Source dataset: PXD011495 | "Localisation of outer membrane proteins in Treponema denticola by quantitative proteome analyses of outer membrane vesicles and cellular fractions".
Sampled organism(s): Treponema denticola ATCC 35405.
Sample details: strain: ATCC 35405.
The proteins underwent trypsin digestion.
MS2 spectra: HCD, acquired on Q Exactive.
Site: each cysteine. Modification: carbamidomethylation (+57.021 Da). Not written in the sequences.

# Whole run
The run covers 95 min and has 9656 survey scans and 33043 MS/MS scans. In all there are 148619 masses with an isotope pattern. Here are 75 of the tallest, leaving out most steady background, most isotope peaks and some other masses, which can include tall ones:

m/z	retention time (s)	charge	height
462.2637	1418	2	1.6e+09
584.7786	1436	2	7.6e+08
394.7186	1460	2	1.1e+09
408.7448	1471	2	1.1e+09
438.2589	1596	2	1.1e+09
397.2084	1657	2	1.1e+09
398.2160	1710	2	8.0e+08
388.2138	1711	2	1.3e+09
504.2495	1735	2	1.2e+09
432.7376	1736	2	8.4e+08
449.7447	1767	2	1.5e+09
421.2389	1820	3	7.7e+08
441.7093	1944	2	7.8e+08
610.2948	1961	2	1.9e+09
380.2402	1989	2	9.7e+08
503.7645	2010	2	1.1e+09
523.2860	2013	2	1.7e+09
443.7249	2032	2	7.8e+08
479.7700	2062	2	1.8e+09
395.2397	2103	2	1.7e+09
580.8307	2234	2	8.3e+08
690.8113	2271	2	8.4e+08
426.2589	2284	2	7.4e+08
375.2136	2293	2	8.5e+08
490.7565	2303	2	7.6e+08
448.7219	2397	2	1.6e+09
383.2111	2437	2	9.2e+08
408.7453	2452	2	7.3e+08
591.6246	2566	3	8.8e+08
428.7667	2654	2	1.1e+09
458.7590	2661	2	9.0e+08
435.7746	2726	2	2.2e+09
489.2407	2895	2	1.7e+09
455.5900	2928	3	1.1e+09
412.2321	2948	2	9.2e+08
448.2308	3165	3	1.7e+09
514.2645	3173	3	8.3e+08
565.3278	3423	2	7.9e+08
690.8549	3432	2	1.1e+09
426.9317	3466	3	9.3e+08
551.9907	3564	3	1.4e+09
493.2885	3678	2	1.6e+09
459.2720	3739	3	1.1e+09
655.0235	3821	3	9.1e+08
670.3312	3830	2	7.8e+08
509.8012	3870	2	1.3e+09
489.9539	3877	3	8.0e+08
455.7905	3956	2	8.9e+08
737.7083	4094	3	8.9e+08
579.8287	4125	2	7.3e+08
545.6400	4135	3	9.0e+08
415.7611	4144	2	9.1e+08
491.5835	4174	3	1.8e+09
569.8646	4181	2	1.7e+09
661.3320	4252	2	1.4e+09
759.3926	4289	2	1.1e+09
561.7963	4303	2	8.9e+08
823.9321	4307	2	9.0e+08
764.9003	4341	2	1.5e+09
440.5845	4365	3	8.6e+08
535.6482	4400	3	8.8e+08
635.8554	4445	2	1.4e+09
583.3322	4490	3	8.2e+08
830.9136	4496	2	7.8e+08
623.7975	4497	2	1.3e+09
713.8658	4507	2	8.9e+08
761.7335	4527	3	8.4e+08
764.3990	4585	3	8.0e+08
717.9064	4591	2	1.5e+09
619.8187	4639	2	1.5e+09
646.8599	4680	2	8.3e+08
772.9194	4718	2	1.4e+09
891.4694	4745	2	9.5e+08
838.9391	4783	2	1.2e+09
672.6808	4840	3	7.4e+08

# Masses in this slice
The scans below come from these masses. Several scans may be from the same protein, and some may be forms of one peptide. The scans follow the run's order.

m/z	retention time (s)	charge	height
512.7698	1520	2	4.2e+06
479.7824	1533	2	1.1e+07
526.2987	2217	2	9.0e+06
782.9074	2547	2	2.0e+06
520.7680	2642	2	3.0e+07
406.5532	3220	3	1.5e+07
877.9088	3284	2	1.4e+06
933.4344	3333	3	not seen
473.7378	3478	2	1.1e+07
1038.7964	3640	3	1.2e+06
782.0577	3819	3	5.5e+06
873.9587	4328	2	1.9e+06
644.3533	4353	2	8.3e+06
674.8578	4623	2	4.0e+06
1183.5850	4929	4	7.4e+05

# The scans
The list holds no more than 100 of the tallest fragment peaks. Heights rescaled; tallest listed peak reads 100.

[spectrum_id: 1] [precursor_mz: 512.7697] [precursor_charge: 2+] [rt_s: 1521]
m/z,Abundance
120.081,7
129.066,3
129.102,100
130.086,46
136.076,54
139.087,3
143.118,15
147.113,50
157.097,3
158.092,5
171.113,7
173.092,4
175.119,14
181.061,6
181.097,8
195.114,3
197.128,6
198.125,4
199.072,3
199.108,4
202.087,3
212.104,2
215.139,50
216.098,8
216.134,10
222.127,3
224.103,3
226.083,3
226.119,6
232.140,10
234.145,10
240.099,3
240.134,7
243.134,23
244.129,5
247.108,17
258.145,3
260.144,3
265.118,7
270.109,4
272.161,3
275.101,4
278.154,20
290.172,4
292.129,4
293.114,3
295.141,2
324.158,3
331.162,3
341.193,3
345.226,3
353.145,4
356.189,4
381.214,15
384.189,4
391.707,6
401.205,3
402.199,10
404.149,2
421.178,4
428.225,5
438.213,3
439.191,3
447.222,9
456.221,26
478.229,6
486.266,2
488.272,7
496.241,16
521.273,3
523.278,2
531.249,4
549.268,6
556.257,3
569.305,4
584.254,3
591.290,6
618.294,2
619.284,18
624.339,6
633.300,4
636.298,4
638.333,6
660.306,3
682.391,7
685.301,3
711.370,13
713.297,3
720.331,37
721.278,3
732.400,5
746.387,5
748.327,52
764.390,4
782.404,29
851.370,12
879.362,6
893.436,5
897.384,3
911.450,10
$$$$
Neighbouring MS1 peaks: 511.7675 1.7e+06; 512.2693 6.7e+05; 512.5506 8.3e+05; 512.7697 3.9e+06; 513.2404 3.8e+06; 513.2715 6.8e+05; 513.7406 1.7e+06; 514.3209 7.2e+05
Best hit: LEASKDFSK
Reliability: 0.99
Ion assignments:
120.081 immonium F
129.102 y1-H2O
130.086 y1-NH3
147.113 y1
215.139 a2
216.134 y2-H2O
234.145 y2
243.134 b2
331.162 int(SKD)
356.189 y6++
381.214 y3
391.707 y7++
401.205 b4
402.199 int(ASKD)
447.222 y8-H2O++
478.229 y4-H2O
496.241 y4
624.339 y5
711.370 y6
764.390 y7-H2O
782.404 y7
893.436 y8-H2O
911.450 y8

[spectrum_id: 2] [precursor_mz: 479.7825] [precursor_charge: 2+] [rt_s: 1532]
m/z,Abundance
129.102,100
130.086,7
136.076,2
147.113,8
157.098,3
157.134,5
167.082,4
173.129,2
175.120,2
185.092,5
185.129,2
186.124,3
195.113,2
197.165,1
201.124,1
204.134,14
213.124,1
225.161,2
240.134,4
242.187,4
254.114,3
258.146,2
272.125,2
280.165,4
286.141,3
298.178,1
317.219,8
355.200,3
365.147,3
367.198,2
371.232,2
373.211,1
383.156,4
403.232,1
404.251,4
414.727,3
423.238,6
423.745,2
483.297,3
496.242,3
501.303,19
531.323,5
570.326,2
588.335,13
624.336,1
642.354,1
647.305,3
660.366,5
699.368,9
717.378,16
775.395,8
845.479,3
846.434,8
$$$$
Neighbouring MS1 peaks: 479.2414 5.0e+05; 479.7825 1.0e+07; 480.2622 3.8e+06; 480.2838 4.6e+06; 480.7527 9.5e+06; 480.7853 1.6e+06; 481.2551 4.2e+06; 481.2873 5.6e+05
Best hit: LKESPSLGK
Reliability: 0.99
Ion assignments:
129.102 y1-H2O
130.086 y1-NH3
147.113 y1
186.124 y2-H2O
204.134 y2
225.161 b2-NH3
240.134 int(SLG-H2O)
242.187 b2
254.114 int(SPS-H2O)
258.146 int(SLG)
272.125 int(SPS)
280.165 int(PSL-H2O)
298.178 int(PSL)
317.219 y3
355.200 int(PSLG)
371.232 b3
404.251 y4
414.727 y8-NH3++
423.238 y8++
483.297 y5-H2O
501.303 y5
570.326 y6-H2O
588.335 y6
624.336 b6-H2O
642.354 b6
699.368 y7-H2O
717.378 y7
845.479 y8

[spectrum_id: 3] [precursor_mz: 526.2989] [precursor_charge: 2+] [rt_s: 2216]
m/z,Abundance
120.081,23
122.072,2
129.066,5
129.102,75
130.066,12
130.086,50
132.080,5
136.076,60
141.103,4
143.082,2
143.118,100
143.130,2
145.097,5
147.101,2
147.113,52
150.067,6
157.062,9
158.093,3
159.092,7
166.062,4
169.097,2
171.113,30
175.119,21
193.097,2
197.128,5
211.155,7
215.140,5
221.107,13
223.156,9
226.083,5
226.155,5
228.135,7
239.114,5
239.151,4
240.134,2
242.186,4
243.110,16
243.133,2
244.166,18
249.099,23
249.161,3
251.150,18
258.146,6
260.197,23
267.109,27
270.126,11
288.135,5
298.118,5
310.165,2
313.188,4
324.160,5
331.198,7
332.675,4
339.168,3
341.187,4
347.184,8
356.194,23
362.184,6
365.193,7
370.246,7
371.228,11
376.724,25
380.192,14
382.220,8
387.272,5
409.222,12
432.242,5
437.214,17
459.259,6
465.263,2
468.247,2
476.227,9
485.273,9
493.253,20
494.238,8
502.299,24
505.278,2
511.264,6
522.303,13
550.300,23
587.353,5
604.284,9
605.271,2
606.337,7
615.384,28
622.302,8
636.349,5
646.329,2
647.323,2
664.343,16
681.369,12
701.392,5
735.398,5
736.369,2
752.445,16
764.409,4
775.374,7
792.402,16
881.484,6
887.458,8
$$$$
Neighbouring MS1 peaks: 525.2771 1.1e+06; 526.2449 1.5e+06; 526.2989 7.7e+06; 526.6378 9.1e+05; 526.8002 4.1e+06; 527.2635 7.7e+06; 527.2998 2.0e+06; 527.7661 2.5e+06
Best hit: GLEHLNQLK
Reliability: 0.99
Ion assignments:
129.102 y1-H2O
130.086 y1-NH3
143.118 a2
147.113 y1
171.113 b2
215.140 int(LE-CO)
223.156 int(HL-CO)
228.135 int(LN)
239.114 int(EH-CO)
242.186 y2-H2O
243.110 int(NQ)
243.133 int(LE)
249.099 int(EH-H2O)
251.150 int(HL)
260.197 y2
267.109 int(EH)
324.160 b6-NH3++
332.675 b6++
356.194 int(LNQ)
362.184 int(LEH-H2O)
365.193 int(HLN)
370.246 y3-H2O
371.228 y3-NH3
376.724 y6++
380.192 int(LEH)
409.222 a4
432.242 y7-H2O++
437.214 b4
485.273 y4-NH3
493.253 int(HLNQ)
494.238 int(EHLN)
502.299 y4
522.303 a5
550.300 b5
615.384 y5
636.349 a6
646.329 b6-H2O
664.343 b6
752.445 y6
764.409 a7
775.374 b7-NH3
792.402 b7
881.484 y7

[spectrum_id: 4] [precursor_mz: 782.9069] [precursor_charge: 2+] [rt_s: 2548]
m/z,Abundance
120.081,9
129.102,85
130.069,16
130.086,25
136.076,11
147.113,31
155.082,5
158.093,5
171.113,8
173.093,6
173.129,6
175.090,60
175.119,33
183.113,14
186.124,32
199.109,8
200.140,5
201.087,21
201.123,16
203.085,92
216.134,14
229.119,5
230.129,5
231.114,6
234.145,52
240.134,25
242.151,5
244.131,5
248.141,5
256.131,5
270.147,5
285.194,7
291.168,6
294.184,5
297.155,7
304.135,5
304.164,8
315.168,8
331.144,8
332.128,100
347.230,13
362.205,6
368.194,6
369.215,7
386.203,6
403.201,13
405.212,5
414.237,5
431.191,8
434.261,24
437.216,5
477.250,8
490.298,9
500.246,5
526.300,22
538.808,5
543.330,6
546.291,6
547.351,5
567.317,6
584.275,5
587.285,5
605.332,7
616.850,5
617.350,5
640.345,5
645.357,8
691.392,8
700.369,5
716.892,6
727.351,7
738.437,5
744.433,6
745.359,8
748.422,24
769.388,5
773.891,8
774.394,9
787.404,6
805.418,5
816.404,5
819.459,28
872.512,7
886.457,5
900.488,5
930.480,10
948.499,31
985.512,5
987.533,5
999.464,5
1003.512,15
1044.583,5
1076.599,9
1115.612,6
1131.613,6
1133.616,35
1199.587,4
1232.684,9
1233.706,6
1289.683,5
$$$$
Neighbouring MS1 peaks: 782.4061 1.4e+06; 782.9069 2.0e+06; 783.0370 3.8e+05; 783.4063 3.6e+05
Best hit: MAEVGKEAGGSLSLSK picked at isotope +1
Reliability: 0.90
Ion assignments:
129.102 y1-H2O
130.086 y1-NH3
147.113 y1
173.093 int(AE-CO)
173.129 int(SL-CO)
175.090 a2
183.113 int(SL-H2O)
186.124 int(GK)
201.087 int(AE)
201.123 int(SL)
203.085 b2
216.134 y2-H2O
229.119 int(EV)
234.145 y2
285.194 int(VGK)
297.155 int(GKE-H2O)
304.135 a3
315.168 int(GKE)
332.128 b3
347.230 y3
386.203 int(GKEA)
403.201 a4
414.237 int(EVGK)
431.191 b4
434.261 y4
437.216 b9++
538.808 y11++
547.351 y5
567.317 y12++
616.850 y13++
617.350 y6-NH3
691.392 y7
716.892 y15++
727.351 b7-H2O
745.359 b7
748.422 y8
773.891 precursor-NH3++
774.394 precursor-NH3++ M+1
816.404 b8
819.459 y9
930.480 y10-H2O
948.499 y10
999.464 b11-H2O
1076.599 y11
1115.612 y12-H2O
1133.616 y12
1199.587 b13-H2O
1232.684 y13

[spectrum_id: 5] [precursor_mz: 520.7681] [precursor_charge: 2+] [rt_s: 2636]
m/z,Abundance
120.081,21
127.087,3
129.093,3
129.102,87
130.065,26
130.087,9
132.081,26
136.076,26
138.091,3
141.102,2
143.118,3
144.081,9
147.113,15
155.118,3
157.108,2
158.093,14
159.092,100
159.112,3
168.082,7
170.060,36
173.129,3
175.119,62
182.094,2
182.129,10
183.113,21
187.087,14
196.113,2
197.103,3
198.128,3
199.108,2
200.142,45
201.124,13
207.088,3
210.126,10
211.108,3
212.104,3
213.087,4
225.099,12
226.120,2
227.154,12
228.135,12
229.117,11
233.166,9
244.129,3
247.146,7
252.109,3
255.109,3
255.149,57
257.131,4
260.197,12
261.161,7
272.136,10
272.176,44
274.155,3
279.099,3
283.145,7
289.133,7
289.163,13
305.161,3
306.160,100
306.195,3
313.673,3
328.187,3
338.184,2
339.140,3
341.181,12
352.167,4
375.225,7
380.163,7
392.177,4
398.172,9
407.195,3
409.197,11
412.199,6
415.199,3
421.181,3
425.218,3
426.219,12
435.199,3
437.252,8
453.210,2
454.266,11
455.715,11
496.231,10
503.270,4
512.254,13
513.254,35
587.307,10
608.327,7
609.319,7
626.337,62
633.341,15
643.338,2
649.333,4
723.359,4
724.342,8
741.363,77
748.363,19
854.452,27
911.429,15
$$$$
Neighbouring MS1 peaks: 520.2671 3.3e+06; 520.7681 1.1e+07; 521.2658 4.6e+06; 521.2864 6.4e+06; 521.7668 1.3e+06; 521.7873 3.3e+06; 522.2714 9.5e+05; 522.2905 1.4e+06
Best hit: KYDIVDMR picked at isotope +1
Reliability: 0.99
Ion assignments:
136.076 immonium Y
157.108 y1-H2O
158.093 y1-NH3
175.119 y1
274.155 b2-H2O
289.133 y2-NH3
306.160 y2
407.195 b3
421.181 y3
633.341 y5
748.363 y6
911.429 y7

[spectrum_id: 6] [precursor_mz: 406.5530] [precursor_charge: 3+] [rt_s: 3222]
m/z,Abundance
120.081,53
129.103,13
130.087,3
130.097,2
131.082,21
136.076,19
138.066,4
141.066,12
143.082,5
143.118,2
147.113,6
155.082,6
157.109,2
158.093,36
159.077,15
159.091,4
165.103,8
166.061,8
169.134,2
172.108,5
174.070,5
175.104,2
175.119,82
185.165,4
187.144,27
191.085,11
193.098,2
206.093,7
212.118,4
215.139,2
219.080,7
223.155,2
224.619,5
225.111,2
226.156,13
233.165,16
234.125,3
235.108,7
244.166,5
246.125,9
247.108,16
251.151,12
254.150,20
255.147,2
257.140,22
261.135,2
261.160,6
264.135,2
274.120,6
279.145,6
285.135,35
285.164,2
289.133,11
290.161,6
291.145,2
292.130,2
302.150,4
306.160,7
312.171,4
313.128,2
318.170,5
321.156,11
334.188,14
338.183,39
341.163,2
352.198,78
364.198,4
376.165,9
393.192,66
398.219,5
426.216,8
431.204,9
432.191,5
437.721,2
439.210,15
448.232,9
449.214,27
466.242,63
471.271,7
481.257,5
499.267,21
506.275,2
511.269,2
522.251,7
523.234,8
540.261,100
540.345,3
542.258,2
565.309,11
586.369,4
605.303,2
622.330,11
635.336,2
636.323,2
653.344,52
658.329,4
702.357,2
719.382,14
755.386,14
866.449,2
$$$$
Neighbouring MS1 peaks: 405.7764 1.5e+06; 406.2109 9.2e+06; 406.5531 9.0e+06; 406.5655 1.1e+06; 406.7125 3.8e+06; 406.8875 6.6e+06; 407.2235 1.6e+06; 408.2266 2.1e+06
Best hit: TIHFPGVQYR
Reliability: 0.99
Ion assignments:
120.081 immonium F
136.076 immonium Y
155.082 int(PG)
157.109 y1-H2O
158.093 y1-NH3
175.119 y1
187.144 a2
215.139 b2
223.155 int(IH-CO)
225.111 y3-NH3++
251.151 int(IH)
254.150 int(PGV)
257.140 int(HF-CO)
264.135 int(QY-CO)
285.135 int(HF)
292.130 int(QY)
302.150 int(FPG)
318.170 b6-H2O++
321.156 y2-NH3
334.188 b3-H2O
338.183 y2
352.198 b3
398.219 int(IHF)
439.210 int(HFPG)
448.232 y3-H2O
449.214 y3-NH3
466.242 y3
471.271 a4
481.257 b4-H2O
499.267 b4
565.309 y4
605.303 y5-NH3
622.330 y5
635.336 b6-H2O
653.344 b6
702.357 y6-NH3
719.382 y6
866.449 y7

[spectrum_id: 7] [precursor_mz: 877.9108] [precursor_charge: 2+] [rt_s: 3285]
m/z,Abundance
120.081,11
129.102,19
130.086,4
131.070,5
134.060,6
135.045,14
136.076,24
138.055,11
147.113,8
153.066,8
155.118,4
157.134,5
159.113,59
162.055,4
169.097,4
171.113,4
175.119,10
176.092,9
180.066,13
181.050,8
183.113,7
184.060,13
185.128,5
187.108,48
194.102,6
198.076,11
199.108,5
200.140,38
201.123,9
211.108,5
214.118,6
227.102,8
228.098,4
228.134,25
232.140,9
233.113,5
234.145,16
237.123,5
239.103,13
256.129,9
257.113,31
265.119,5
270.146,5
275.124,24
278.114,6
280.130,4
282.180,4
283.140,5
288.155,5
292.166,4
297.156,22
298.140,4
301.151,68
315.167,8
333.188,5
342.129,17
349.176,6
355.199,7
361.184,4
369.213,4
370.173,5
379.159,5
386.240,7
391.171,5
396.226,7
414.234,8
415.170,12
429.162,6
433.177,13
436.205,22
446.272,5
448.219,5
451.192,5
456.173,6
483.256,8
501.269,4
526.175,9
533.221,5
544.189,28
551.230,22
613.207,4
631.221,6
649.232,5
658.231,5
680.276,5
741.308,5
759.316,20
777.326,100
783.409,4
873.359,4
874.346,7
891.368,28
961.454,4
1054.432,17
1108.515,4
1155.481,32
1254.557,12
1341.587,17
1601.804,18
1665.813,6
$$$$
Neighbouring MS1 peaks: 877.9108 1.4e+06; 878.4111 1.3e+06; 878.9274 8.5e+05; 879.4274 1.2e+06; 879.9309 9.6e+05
Best hit: SVNLSVTYNPEDSDSK
Reliability: 0.99
Ion assignments:
129.102 y1-H2O
130.086 y1-NH3
136.076 immonium Y
147.113 y1
159.113 a2
169.097 b2-H2O
183.113 int(LS-H2O)
187.108 b2
199.108 int(PE-CO)
200.140 int(NL-CO)
201.123 int(LS)
214.118 int(VN)
227.102 int(PE)
228.134 int(NL)
234.145 y2
237.123 int(TY-CO)
265.119 int(TY)
270.146 int(SVT-H2O)
278.114 int(YN)
283.140 b3-H2O
288.155 int(SVT)
297.156 int(NLS-H2O)
301.151 b3
315.167 int(NLS)
342.129 int(PED)
349.176 y3
379.159 int(TYN)
386.240 a4
396.226 b4-H2O
414.234 b4
429.162 int(PEDS)
436.205 y4
456.173 int(NPED)
483.256 b5-H2O
501.269 b5
533.221 y5-H2O
544.189 int(PEDSD)
551.230 y5
631.221 int(PEDSDS)
680.276 y6
759.316 y7-H2O
777.326 y7
873.359 y8-H2O
874.346 y8-NH3
891.368 y8
961.454 b9-NH3
1054.432 y9
1155.481 y10
1254.557 y11
1341.587 y12

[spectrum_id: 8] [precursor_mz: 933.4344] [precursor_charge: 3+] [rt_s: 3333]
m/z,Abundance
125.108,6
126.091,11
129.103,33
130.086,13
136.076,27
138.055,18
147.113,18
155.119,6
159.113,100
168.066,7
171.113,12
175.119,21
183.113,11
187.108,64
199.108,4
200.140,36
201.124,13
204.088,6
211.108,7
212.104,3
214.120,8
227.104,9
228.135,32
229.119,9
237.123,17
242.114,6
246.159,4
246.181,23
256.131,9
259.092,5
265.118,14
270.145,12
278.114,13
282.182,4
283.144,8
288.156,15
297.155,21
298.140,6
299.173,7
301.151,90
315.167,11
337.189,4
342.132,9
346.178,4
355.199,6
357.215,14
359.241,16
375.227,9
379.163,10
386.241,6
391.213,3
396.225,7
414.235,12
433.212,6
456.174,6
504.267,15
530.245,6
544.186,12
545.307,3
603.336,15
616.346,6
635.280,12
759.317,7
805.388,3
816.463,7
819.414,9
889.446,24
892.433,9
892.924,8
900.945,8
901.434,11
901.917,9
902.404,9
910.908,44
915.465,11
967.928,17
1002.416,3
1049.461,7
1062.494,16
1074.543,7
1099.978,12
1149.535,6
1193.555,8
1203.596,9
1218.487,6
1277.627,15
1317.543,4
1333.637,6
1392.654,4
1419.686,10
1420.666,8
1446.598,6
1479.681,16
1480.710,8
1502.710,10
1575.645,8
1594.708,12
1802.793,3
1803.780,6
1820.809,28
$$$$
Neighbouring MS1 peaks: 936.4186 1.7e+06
Relative to scan 7, the neutral mass is about 1043.47 Da heavier. Shared peaks include scan 7's b2, b3, b4 and y1. Moved by the same mass: that scan's y2 to 1277.627 (y11 here), y3 to 1392.654 (y12 here), y4 to 1479.681 (y13 here), y5 to 1594.708 (y14 here), y7 to 1820.809 (y16 here).
Best hit: SVNLSVTYNPEDSDSKENSEVEEVK
Reliability: 0.99
Ion assignments:
129.103 y1-H2O
130.086 y1-NH3
136.076 immonium Y
147.113 y1
159.113 a2
183.113 int(LS-H2O)
187.108 b2
199.108 int(PE-CO)
200.140 int(NL-CO)
201.124 int(LS)
211.108 int(EV-H2O)
212.104 int(NP)
214.120 int(VN)
227.104 int(PE)
228.135 int(NL)
229.119 int(EV)
237.123 int(TY-CO)
246.181 y2
259.092 int(EE)
265.118 int(TY)
270.145 int(SVT-H2O)
278.114 int(YN)
283.144 b3-H2O
288.156 int(SVT)
297.155 int(NLS-H2O)
301.151 b3
315.167 int(NLS)
342.132 int(PED)
357.215 y3-H2O
375.227 y3
379.163 int(TYN)
386.241 a4
396.225 b4-H2O
414.235 b4
456.174 int(NPED)
504.267 y4
544.186 int(PEDSD)
603.336 y5
819.414 y7
910.908 y16++
967.928 y17++
1049.461 y18++
1062.494 y9
1099.978 y19++
1277.627 y11
1392.654 y12
1479.681 y13
1594.708 y14
1802.793 y16-H2O
1803.780 y16-NH3
1820.809 y16

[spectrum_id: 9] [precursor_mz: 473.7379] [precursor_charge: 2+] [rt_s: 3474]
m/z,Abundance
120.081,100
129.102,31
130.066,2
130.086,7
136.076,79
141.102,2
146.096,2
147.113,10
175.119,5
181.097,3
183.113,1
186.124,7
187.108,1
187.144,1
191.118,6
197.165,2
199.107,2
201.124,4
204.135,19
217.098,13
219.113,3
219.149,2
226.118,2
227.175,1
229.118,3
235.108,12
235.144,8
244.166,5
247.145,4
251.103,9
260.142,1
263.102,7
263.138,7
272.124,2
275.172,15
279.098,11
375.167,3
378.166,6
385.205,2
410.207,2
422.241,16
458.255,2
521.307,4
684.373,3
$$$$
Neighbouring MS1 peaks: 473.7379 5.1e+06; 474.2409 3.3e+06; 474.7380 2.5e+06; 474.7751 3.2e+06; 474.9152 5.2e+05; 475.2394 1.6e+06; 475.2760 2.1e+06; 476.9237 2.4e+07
Best hit: FDYVFAGK
Reliability: 0.99
Ion assignments:
120.081 immonium F
129.102 y1-H2O
130.086 y1-NH3
136.076 immonium Y
147.113 y1
186.124 y2-H2O
187.108 y2-NH3
191.118 int(FA-CO)
204.135 y2
219.113 int(FA)
219.149 int(VF-CO)
235.108 a2
235.144 int(YV-CO)
247.145 int(VF)
251.103 int(DY-CO)
263.102 b2
263.138 int(YV)
275.172 y3
279.098 int(DY)
378.166 int(DYV)
410.207 int(YVF)
422.241 y4
521.307 y5
684.373 y6

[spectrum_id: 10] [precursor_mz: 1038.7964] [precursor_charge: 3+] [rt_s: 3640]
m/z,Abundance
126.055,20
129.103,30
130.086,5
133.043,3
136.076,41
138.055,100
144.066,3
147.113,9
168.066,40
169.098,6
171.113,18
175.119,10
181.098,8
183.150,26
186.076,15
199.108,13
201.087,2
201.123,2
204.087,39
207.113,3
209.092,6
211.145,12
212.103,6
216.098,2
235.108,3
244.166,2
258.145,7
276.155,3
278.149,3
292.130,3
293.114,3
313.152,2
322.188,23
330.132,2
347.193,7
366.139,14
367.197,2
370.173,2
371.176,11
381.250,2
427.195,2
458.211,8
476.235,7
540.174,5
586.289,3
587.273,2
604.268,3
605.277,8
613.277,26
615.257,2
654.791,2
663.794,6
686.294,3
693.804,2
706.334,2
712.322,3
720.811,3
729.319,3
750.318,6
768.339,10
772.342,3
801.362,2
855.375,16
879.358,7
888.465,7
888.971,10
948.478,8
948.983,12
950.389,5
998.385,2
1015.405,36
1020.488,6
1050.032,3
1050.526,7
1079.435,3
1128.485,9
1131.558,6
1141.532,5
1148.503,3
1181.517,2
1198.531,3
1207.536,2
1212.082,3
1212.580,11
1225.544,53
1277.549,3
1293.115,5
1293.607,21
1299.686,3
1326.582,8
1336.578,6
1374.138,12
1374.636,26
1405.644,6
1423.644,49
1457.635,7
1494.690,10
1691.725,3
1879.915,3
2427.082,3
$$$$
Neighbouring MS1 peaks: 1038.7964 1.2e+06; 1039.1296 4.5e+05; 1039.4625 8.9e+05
Best hit: LKDNDEGPNTGGMGAYAPTPICSYEEAEK
Reliability: 0.99
Ion assignments:
129.103 y1-H2O
130.086 y1-NH3
133.043 immonium C(cam)
136.076 immonium Y
147.113 y1
216.098 int(TGG)
258.145 y2-H2O
276.155 y2
292.130 int(GAY)
313.152 int(PNT)
330.132 int(EEA)
347.193 y3
367.197 int(APTP)
370.173 int(GPNT)
371.176 int(PIC)
427.195 int(PNTGG)
476.235 y4
540.174 int(CSYE)
586.289 b5
587.273 y5-H2O
604.268 y10-H2O++
605.277 y5
613.277 y10++
654.791 y11-H2O++
663.794 y11++
693.804 b14++
712.322 y12++
720.811 b15-NH3++
729.319 b15++
750.318 y6-H2O
768.339 y6
772.342 b7
855.375 y7
998.385 y8-NH3
1015.405 y8
1128.485 y9
1181.517 b12-NH3
1198.531 b12
1207.536 y10-H2O
1225.544 y10
1326.582 y11
1405.644 y12-H2O
1423.644 y12
1457.635 b15
1494.690 y13
1691.725 b17

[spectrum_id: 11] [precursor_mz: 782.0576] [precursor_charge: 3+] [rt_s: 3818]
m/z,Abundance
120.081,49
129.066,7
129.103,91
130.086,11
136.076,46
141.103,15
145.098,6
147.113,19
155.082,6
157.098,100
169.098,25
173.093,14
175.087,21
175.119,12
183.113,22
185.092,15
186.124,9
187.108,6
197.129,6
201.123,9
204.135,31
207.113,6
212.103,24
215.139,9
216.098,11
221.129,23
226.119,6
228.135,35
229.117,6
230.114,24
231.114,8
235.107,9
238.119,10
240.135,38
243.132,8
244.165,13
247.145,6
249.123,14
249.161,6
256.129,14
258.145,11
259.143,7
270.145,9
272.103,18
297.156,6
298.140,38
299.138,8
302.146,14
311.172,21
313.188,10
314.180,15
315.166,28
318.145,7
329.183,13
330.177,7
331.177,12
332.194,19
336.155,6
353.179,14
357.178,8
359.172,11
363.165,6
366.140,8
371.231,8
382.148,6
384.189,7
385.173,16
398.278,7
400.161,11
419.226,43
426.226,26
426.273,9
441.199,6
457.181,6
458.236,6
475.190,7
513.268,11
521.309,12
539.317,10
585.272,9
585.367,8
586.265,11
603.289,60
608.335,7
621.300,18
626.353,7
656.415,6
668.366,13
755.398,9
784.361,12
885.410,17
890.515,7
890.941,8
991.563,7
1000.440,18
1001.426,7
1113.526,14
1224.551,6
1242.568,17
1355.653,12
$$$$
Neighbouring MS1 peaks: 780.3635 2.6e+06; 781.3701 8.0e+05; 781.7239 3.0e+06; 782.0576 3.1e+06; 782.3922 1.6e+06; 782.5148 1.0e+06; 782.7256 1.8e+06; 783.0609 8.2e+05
Best hit: not identified

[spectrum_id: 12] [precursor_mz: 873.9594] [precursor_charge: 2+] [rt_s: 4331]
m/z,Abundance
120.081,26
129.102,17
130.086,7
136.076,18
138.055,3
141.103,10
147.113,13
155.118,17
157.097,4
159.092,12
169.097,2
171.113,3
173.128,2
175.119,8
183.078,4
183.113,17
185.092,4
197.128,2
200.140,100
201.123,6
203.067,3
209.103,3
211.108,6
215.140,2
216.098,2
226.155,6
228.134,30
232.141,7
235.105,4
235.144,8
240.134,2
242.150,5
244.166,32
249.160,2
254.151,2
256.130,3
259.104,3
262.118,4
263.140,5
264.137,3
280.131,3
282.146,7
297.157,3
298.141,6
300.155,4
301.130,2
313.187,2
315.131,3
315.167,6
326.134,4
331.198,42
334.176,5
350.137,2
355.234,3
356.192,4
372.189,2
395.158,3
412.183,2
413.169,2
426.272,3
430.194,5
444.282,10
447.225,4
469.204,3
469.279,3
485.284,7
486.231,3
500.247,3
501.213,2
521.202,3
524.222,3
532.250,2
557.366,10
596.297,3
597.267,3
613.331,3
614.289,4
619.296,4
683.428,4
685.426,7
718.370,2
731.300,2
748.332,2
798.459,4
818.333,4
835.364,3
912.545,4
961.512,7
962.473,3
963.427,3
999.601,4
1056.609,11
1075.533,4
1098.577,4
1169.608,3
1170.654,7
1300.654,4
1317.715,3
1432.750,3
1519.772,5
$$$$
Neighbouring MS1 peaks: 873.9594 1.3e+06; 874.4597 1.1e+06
Best hit: NISDFNGSNLQIISPK
Reliability: 0.99
Ion assignments:
120.081 immonium F
129.102 y1-H2O
130.086 y1-NH3
147.113 y1
157.097 int(SP-CO)
173.128 int(IS-CO)
183.113 int(IS-H2O)
185.092 int(SP)
200.140 a2
201.123 int(IS)
203.067 int(SD)
211.108 b2-NH3
226.155 y2-H2O
228.134 b2
242.150 int(LQ)
244.166 y2
259.104 int(NGS)
262.118 int(FN)
297.157 b3-H2O
298.141 b3-NH3
313.187 y3-H2O
315.167 b3
331.198 y3
350.137 int(SDF)
355.234 int(LQI)
356.192 int(NLQ)
372.189 int(GSNL)
412.183 b4-H2O
413.169 b4-NH3
426.272 y4-H2O
430.194 b4
444.282 y4
469.279 int(NLQI)
557.366 y5
685.426 y6
731.300 b7-NH3
748.332 b7
818.333 b8-NH3
835.364 b8
912.545 y8
1056.609 y10
1170.654 y11
1317.715 y12
1432.750 y13
1519.772 y14

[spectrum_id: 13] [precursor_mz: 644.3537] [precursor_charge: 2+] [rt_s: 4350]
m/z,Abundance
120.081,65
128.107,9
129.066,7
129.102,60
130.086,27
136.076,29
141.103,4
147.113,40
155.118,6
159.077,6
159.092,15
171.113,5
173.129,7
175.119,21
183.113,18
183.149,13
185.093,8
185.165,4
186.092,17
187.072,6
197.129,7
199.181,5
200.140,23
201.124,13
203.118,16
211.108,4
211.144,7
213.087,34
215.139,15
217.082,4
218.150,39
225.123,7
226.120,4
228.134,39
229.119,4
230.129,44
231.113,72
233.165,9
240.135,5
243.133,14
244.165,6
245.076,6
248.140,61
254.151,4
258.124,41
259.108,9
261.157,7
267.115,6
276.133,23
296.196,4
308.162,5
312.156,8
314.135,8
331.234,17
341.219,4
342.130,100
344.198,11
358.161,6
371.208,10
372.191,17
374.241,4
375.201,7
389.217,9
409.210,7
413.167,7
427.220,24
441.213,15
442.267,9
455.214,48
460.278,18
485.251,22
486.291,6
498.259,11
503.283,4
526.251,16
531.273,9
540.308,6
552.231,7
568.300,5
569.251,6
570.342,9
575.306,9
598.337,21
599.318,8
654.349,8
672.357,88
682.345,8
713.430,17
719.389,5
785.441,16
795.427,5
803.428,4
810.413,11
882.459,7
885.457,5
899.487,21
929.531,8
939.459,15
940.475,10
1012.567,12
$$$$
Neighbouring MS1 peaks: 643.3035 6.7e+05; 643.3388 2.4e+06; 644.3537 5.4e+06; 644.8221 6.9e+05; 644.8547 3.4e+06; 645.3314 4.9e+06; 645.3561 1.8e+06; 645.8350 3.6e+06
Best hit: QFINLPDEIAK
Reliability: 0.99
Ion assignments:
120.081 immonium F
129.102 y1-H2O
130.086 y1-NH3
147.113 y1
200.140 y2-H2O
201.124 y2-NH3
218.150 y2
248.140 a2
258.124 b2-H2O
259.108 b2-NH3
276.133 b2
331.234 y3
341.219 int(INL)
342.130 int(PDE)
358.161 int(DEI)
371.208 b3-H2O
372.191 b3-NH3
375.201 int(FIN)
389.217 b3
442.267 y4-H2O
455.214 int(LPDE)
460.278 y4
485.251 b4-H2O
526.251 int(PDEIA)
575.306 y5
598.337 b5-H2O
599.318 b5-NH3
654.349 y6-H2O
672.357 y6
785.441 y7
810.413 b7-H2O
882.459 y8-NH3
899.487 y8
939.459 b8-H2O
1012.567 y9

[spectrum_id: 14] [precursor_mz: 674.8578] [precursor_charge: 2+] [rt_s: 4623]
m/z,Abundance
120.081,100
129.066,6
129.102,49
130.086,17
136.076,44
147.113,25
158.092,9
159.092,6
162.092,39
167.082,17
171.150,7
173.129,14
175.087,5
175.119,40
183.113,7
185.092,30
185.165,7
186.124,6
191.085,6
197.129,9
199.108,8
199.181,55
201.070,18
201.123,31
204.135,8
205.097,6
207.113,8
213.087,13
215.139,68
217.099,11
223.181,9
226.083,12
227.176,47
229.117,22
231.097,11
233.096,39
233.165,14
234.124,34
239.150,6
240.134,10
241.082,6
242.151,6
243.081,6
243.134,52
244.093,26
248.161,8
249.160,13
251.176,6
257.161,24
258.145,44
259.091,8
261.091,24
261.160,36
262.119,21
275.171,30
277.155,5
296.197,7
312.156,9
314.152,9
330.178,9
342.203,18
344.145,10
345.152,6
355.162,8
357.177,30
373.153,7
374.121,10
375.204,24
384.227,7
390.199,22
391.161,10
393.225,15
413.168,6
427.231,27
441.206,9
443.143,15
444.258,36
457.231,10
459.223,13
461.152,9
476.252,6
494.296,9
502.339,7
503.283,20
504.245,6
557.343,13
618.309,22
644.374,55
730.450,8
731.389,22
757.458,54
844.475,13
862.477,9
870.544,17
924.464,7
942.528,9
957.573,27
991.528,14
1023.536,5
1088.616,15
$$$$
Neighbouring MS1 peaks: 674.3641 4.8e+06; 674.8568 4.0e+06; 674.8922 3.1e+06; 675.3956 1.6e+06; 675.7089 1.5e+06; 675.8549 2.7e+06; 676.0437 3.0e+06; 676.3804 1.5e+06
Best hit: EMMSLLSIPTAR
Reliability: 0.90
Ion assignments:
158.092 y1-NH3
175.119 y1
233.096 a2
243.081 b2-H2O
261.091 b2
330.178 y3-NH3
374.121 b3-H2O
427.231 y4-NH3
444.258 y4
461.152 b4-H2O
557.343 y5
644.374 y6
757.458 y7
870.544 y8
957.573 y9
1088.616 y10

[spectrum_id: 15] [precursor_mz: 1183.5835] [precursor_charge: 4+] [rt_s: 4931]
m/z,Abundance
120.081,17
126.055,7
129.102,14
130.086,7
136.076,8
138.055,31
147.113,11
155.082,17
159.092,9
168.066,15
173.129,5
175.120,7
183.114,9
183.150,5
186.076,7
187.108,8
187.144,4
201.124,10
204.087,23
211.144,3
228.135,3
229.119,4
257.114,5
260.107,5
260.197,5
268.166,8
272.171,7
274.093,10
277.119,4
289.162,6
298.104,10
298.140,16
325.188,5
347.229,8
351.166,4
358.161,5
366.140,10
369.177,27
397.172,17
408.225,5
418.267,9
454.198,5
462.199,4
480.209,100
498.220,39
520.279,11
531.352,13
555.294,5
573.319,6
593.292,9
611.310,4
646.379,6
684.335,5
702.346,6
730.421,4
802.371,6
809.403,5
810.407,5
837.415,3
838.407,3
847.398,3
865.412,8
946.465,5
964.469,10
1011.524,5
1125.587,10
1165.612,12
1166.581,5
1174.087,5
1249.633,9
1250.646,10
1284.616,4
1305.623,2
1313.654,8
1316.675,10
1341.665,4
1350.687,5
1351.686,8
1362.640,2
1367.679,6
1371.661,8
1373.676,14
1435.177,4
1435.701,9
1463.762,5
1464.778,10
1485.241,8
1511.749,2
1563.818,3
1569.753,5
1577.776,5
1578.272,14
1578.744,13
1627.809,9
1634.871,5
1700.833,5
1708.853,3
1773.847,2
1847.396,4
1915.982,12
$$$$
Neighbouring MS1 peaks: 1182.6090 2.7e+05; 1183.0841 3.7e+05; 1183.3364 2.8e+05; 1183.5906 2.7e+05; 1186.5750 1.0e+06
Best hit: no peptide assigned

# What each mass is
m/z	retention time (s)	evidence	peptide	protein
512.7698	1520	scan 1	LEASKDFSK	purD
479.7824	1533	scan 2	LKESPSLGK	purD
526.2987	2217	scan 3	GLEHLNQLK	purD
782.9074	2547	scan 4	MAEVGKEAGGSLSLSK picked at isotope +1	tsf
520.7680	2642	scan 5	KYDIVDMR picked at isotope +1	Lipoprotein (Q73MP5)
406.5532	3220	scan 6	TIHFPGVQYR	purD
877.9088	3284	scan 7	SVNLSVTYNPEDSDSK	Lipoprotein (Q73MP5)
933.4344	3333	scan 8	SVNLSVTYNPEDSDSKENSEVEEVK	Lipoprotein (Q73MP5)
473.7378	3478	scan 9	FDYVFAGK	Lipoprotein (Q73MP5)
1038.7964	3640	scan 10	LKDNDEGPNTGGMGAYAPTPICSYEEAEK	purD
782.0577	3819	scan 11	unknown	-
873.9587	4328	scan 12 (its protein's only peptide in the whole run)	NISDFNGSNLQIISPK	PIN domain protein (Q73PU8) (rests on one peptide)
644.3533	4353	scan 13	QFINLPDEIAK	Lipoprotein (Q73MP5)
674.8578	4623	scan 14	EMMSLLSIPTAR	purD
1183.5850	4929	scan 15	unknown	-

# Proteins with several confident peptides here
- Scans 1, 2, 3, 6, 10 and 14: 6 peptides of Phosphoribosylamine--glycine ligase (purD, Q73N88). These scans cover residues 19-27, 105-125, 222-250, 413-422 and 429-437 of its 437 residues.
- Scans 5, 7, 8, 9 and 13: 5 peptides of Lipoprotein (TDE_1463, Q73MP5). These scans cover residues 65-72, 85-92, 142-166 and 225-235 of its 288 residues.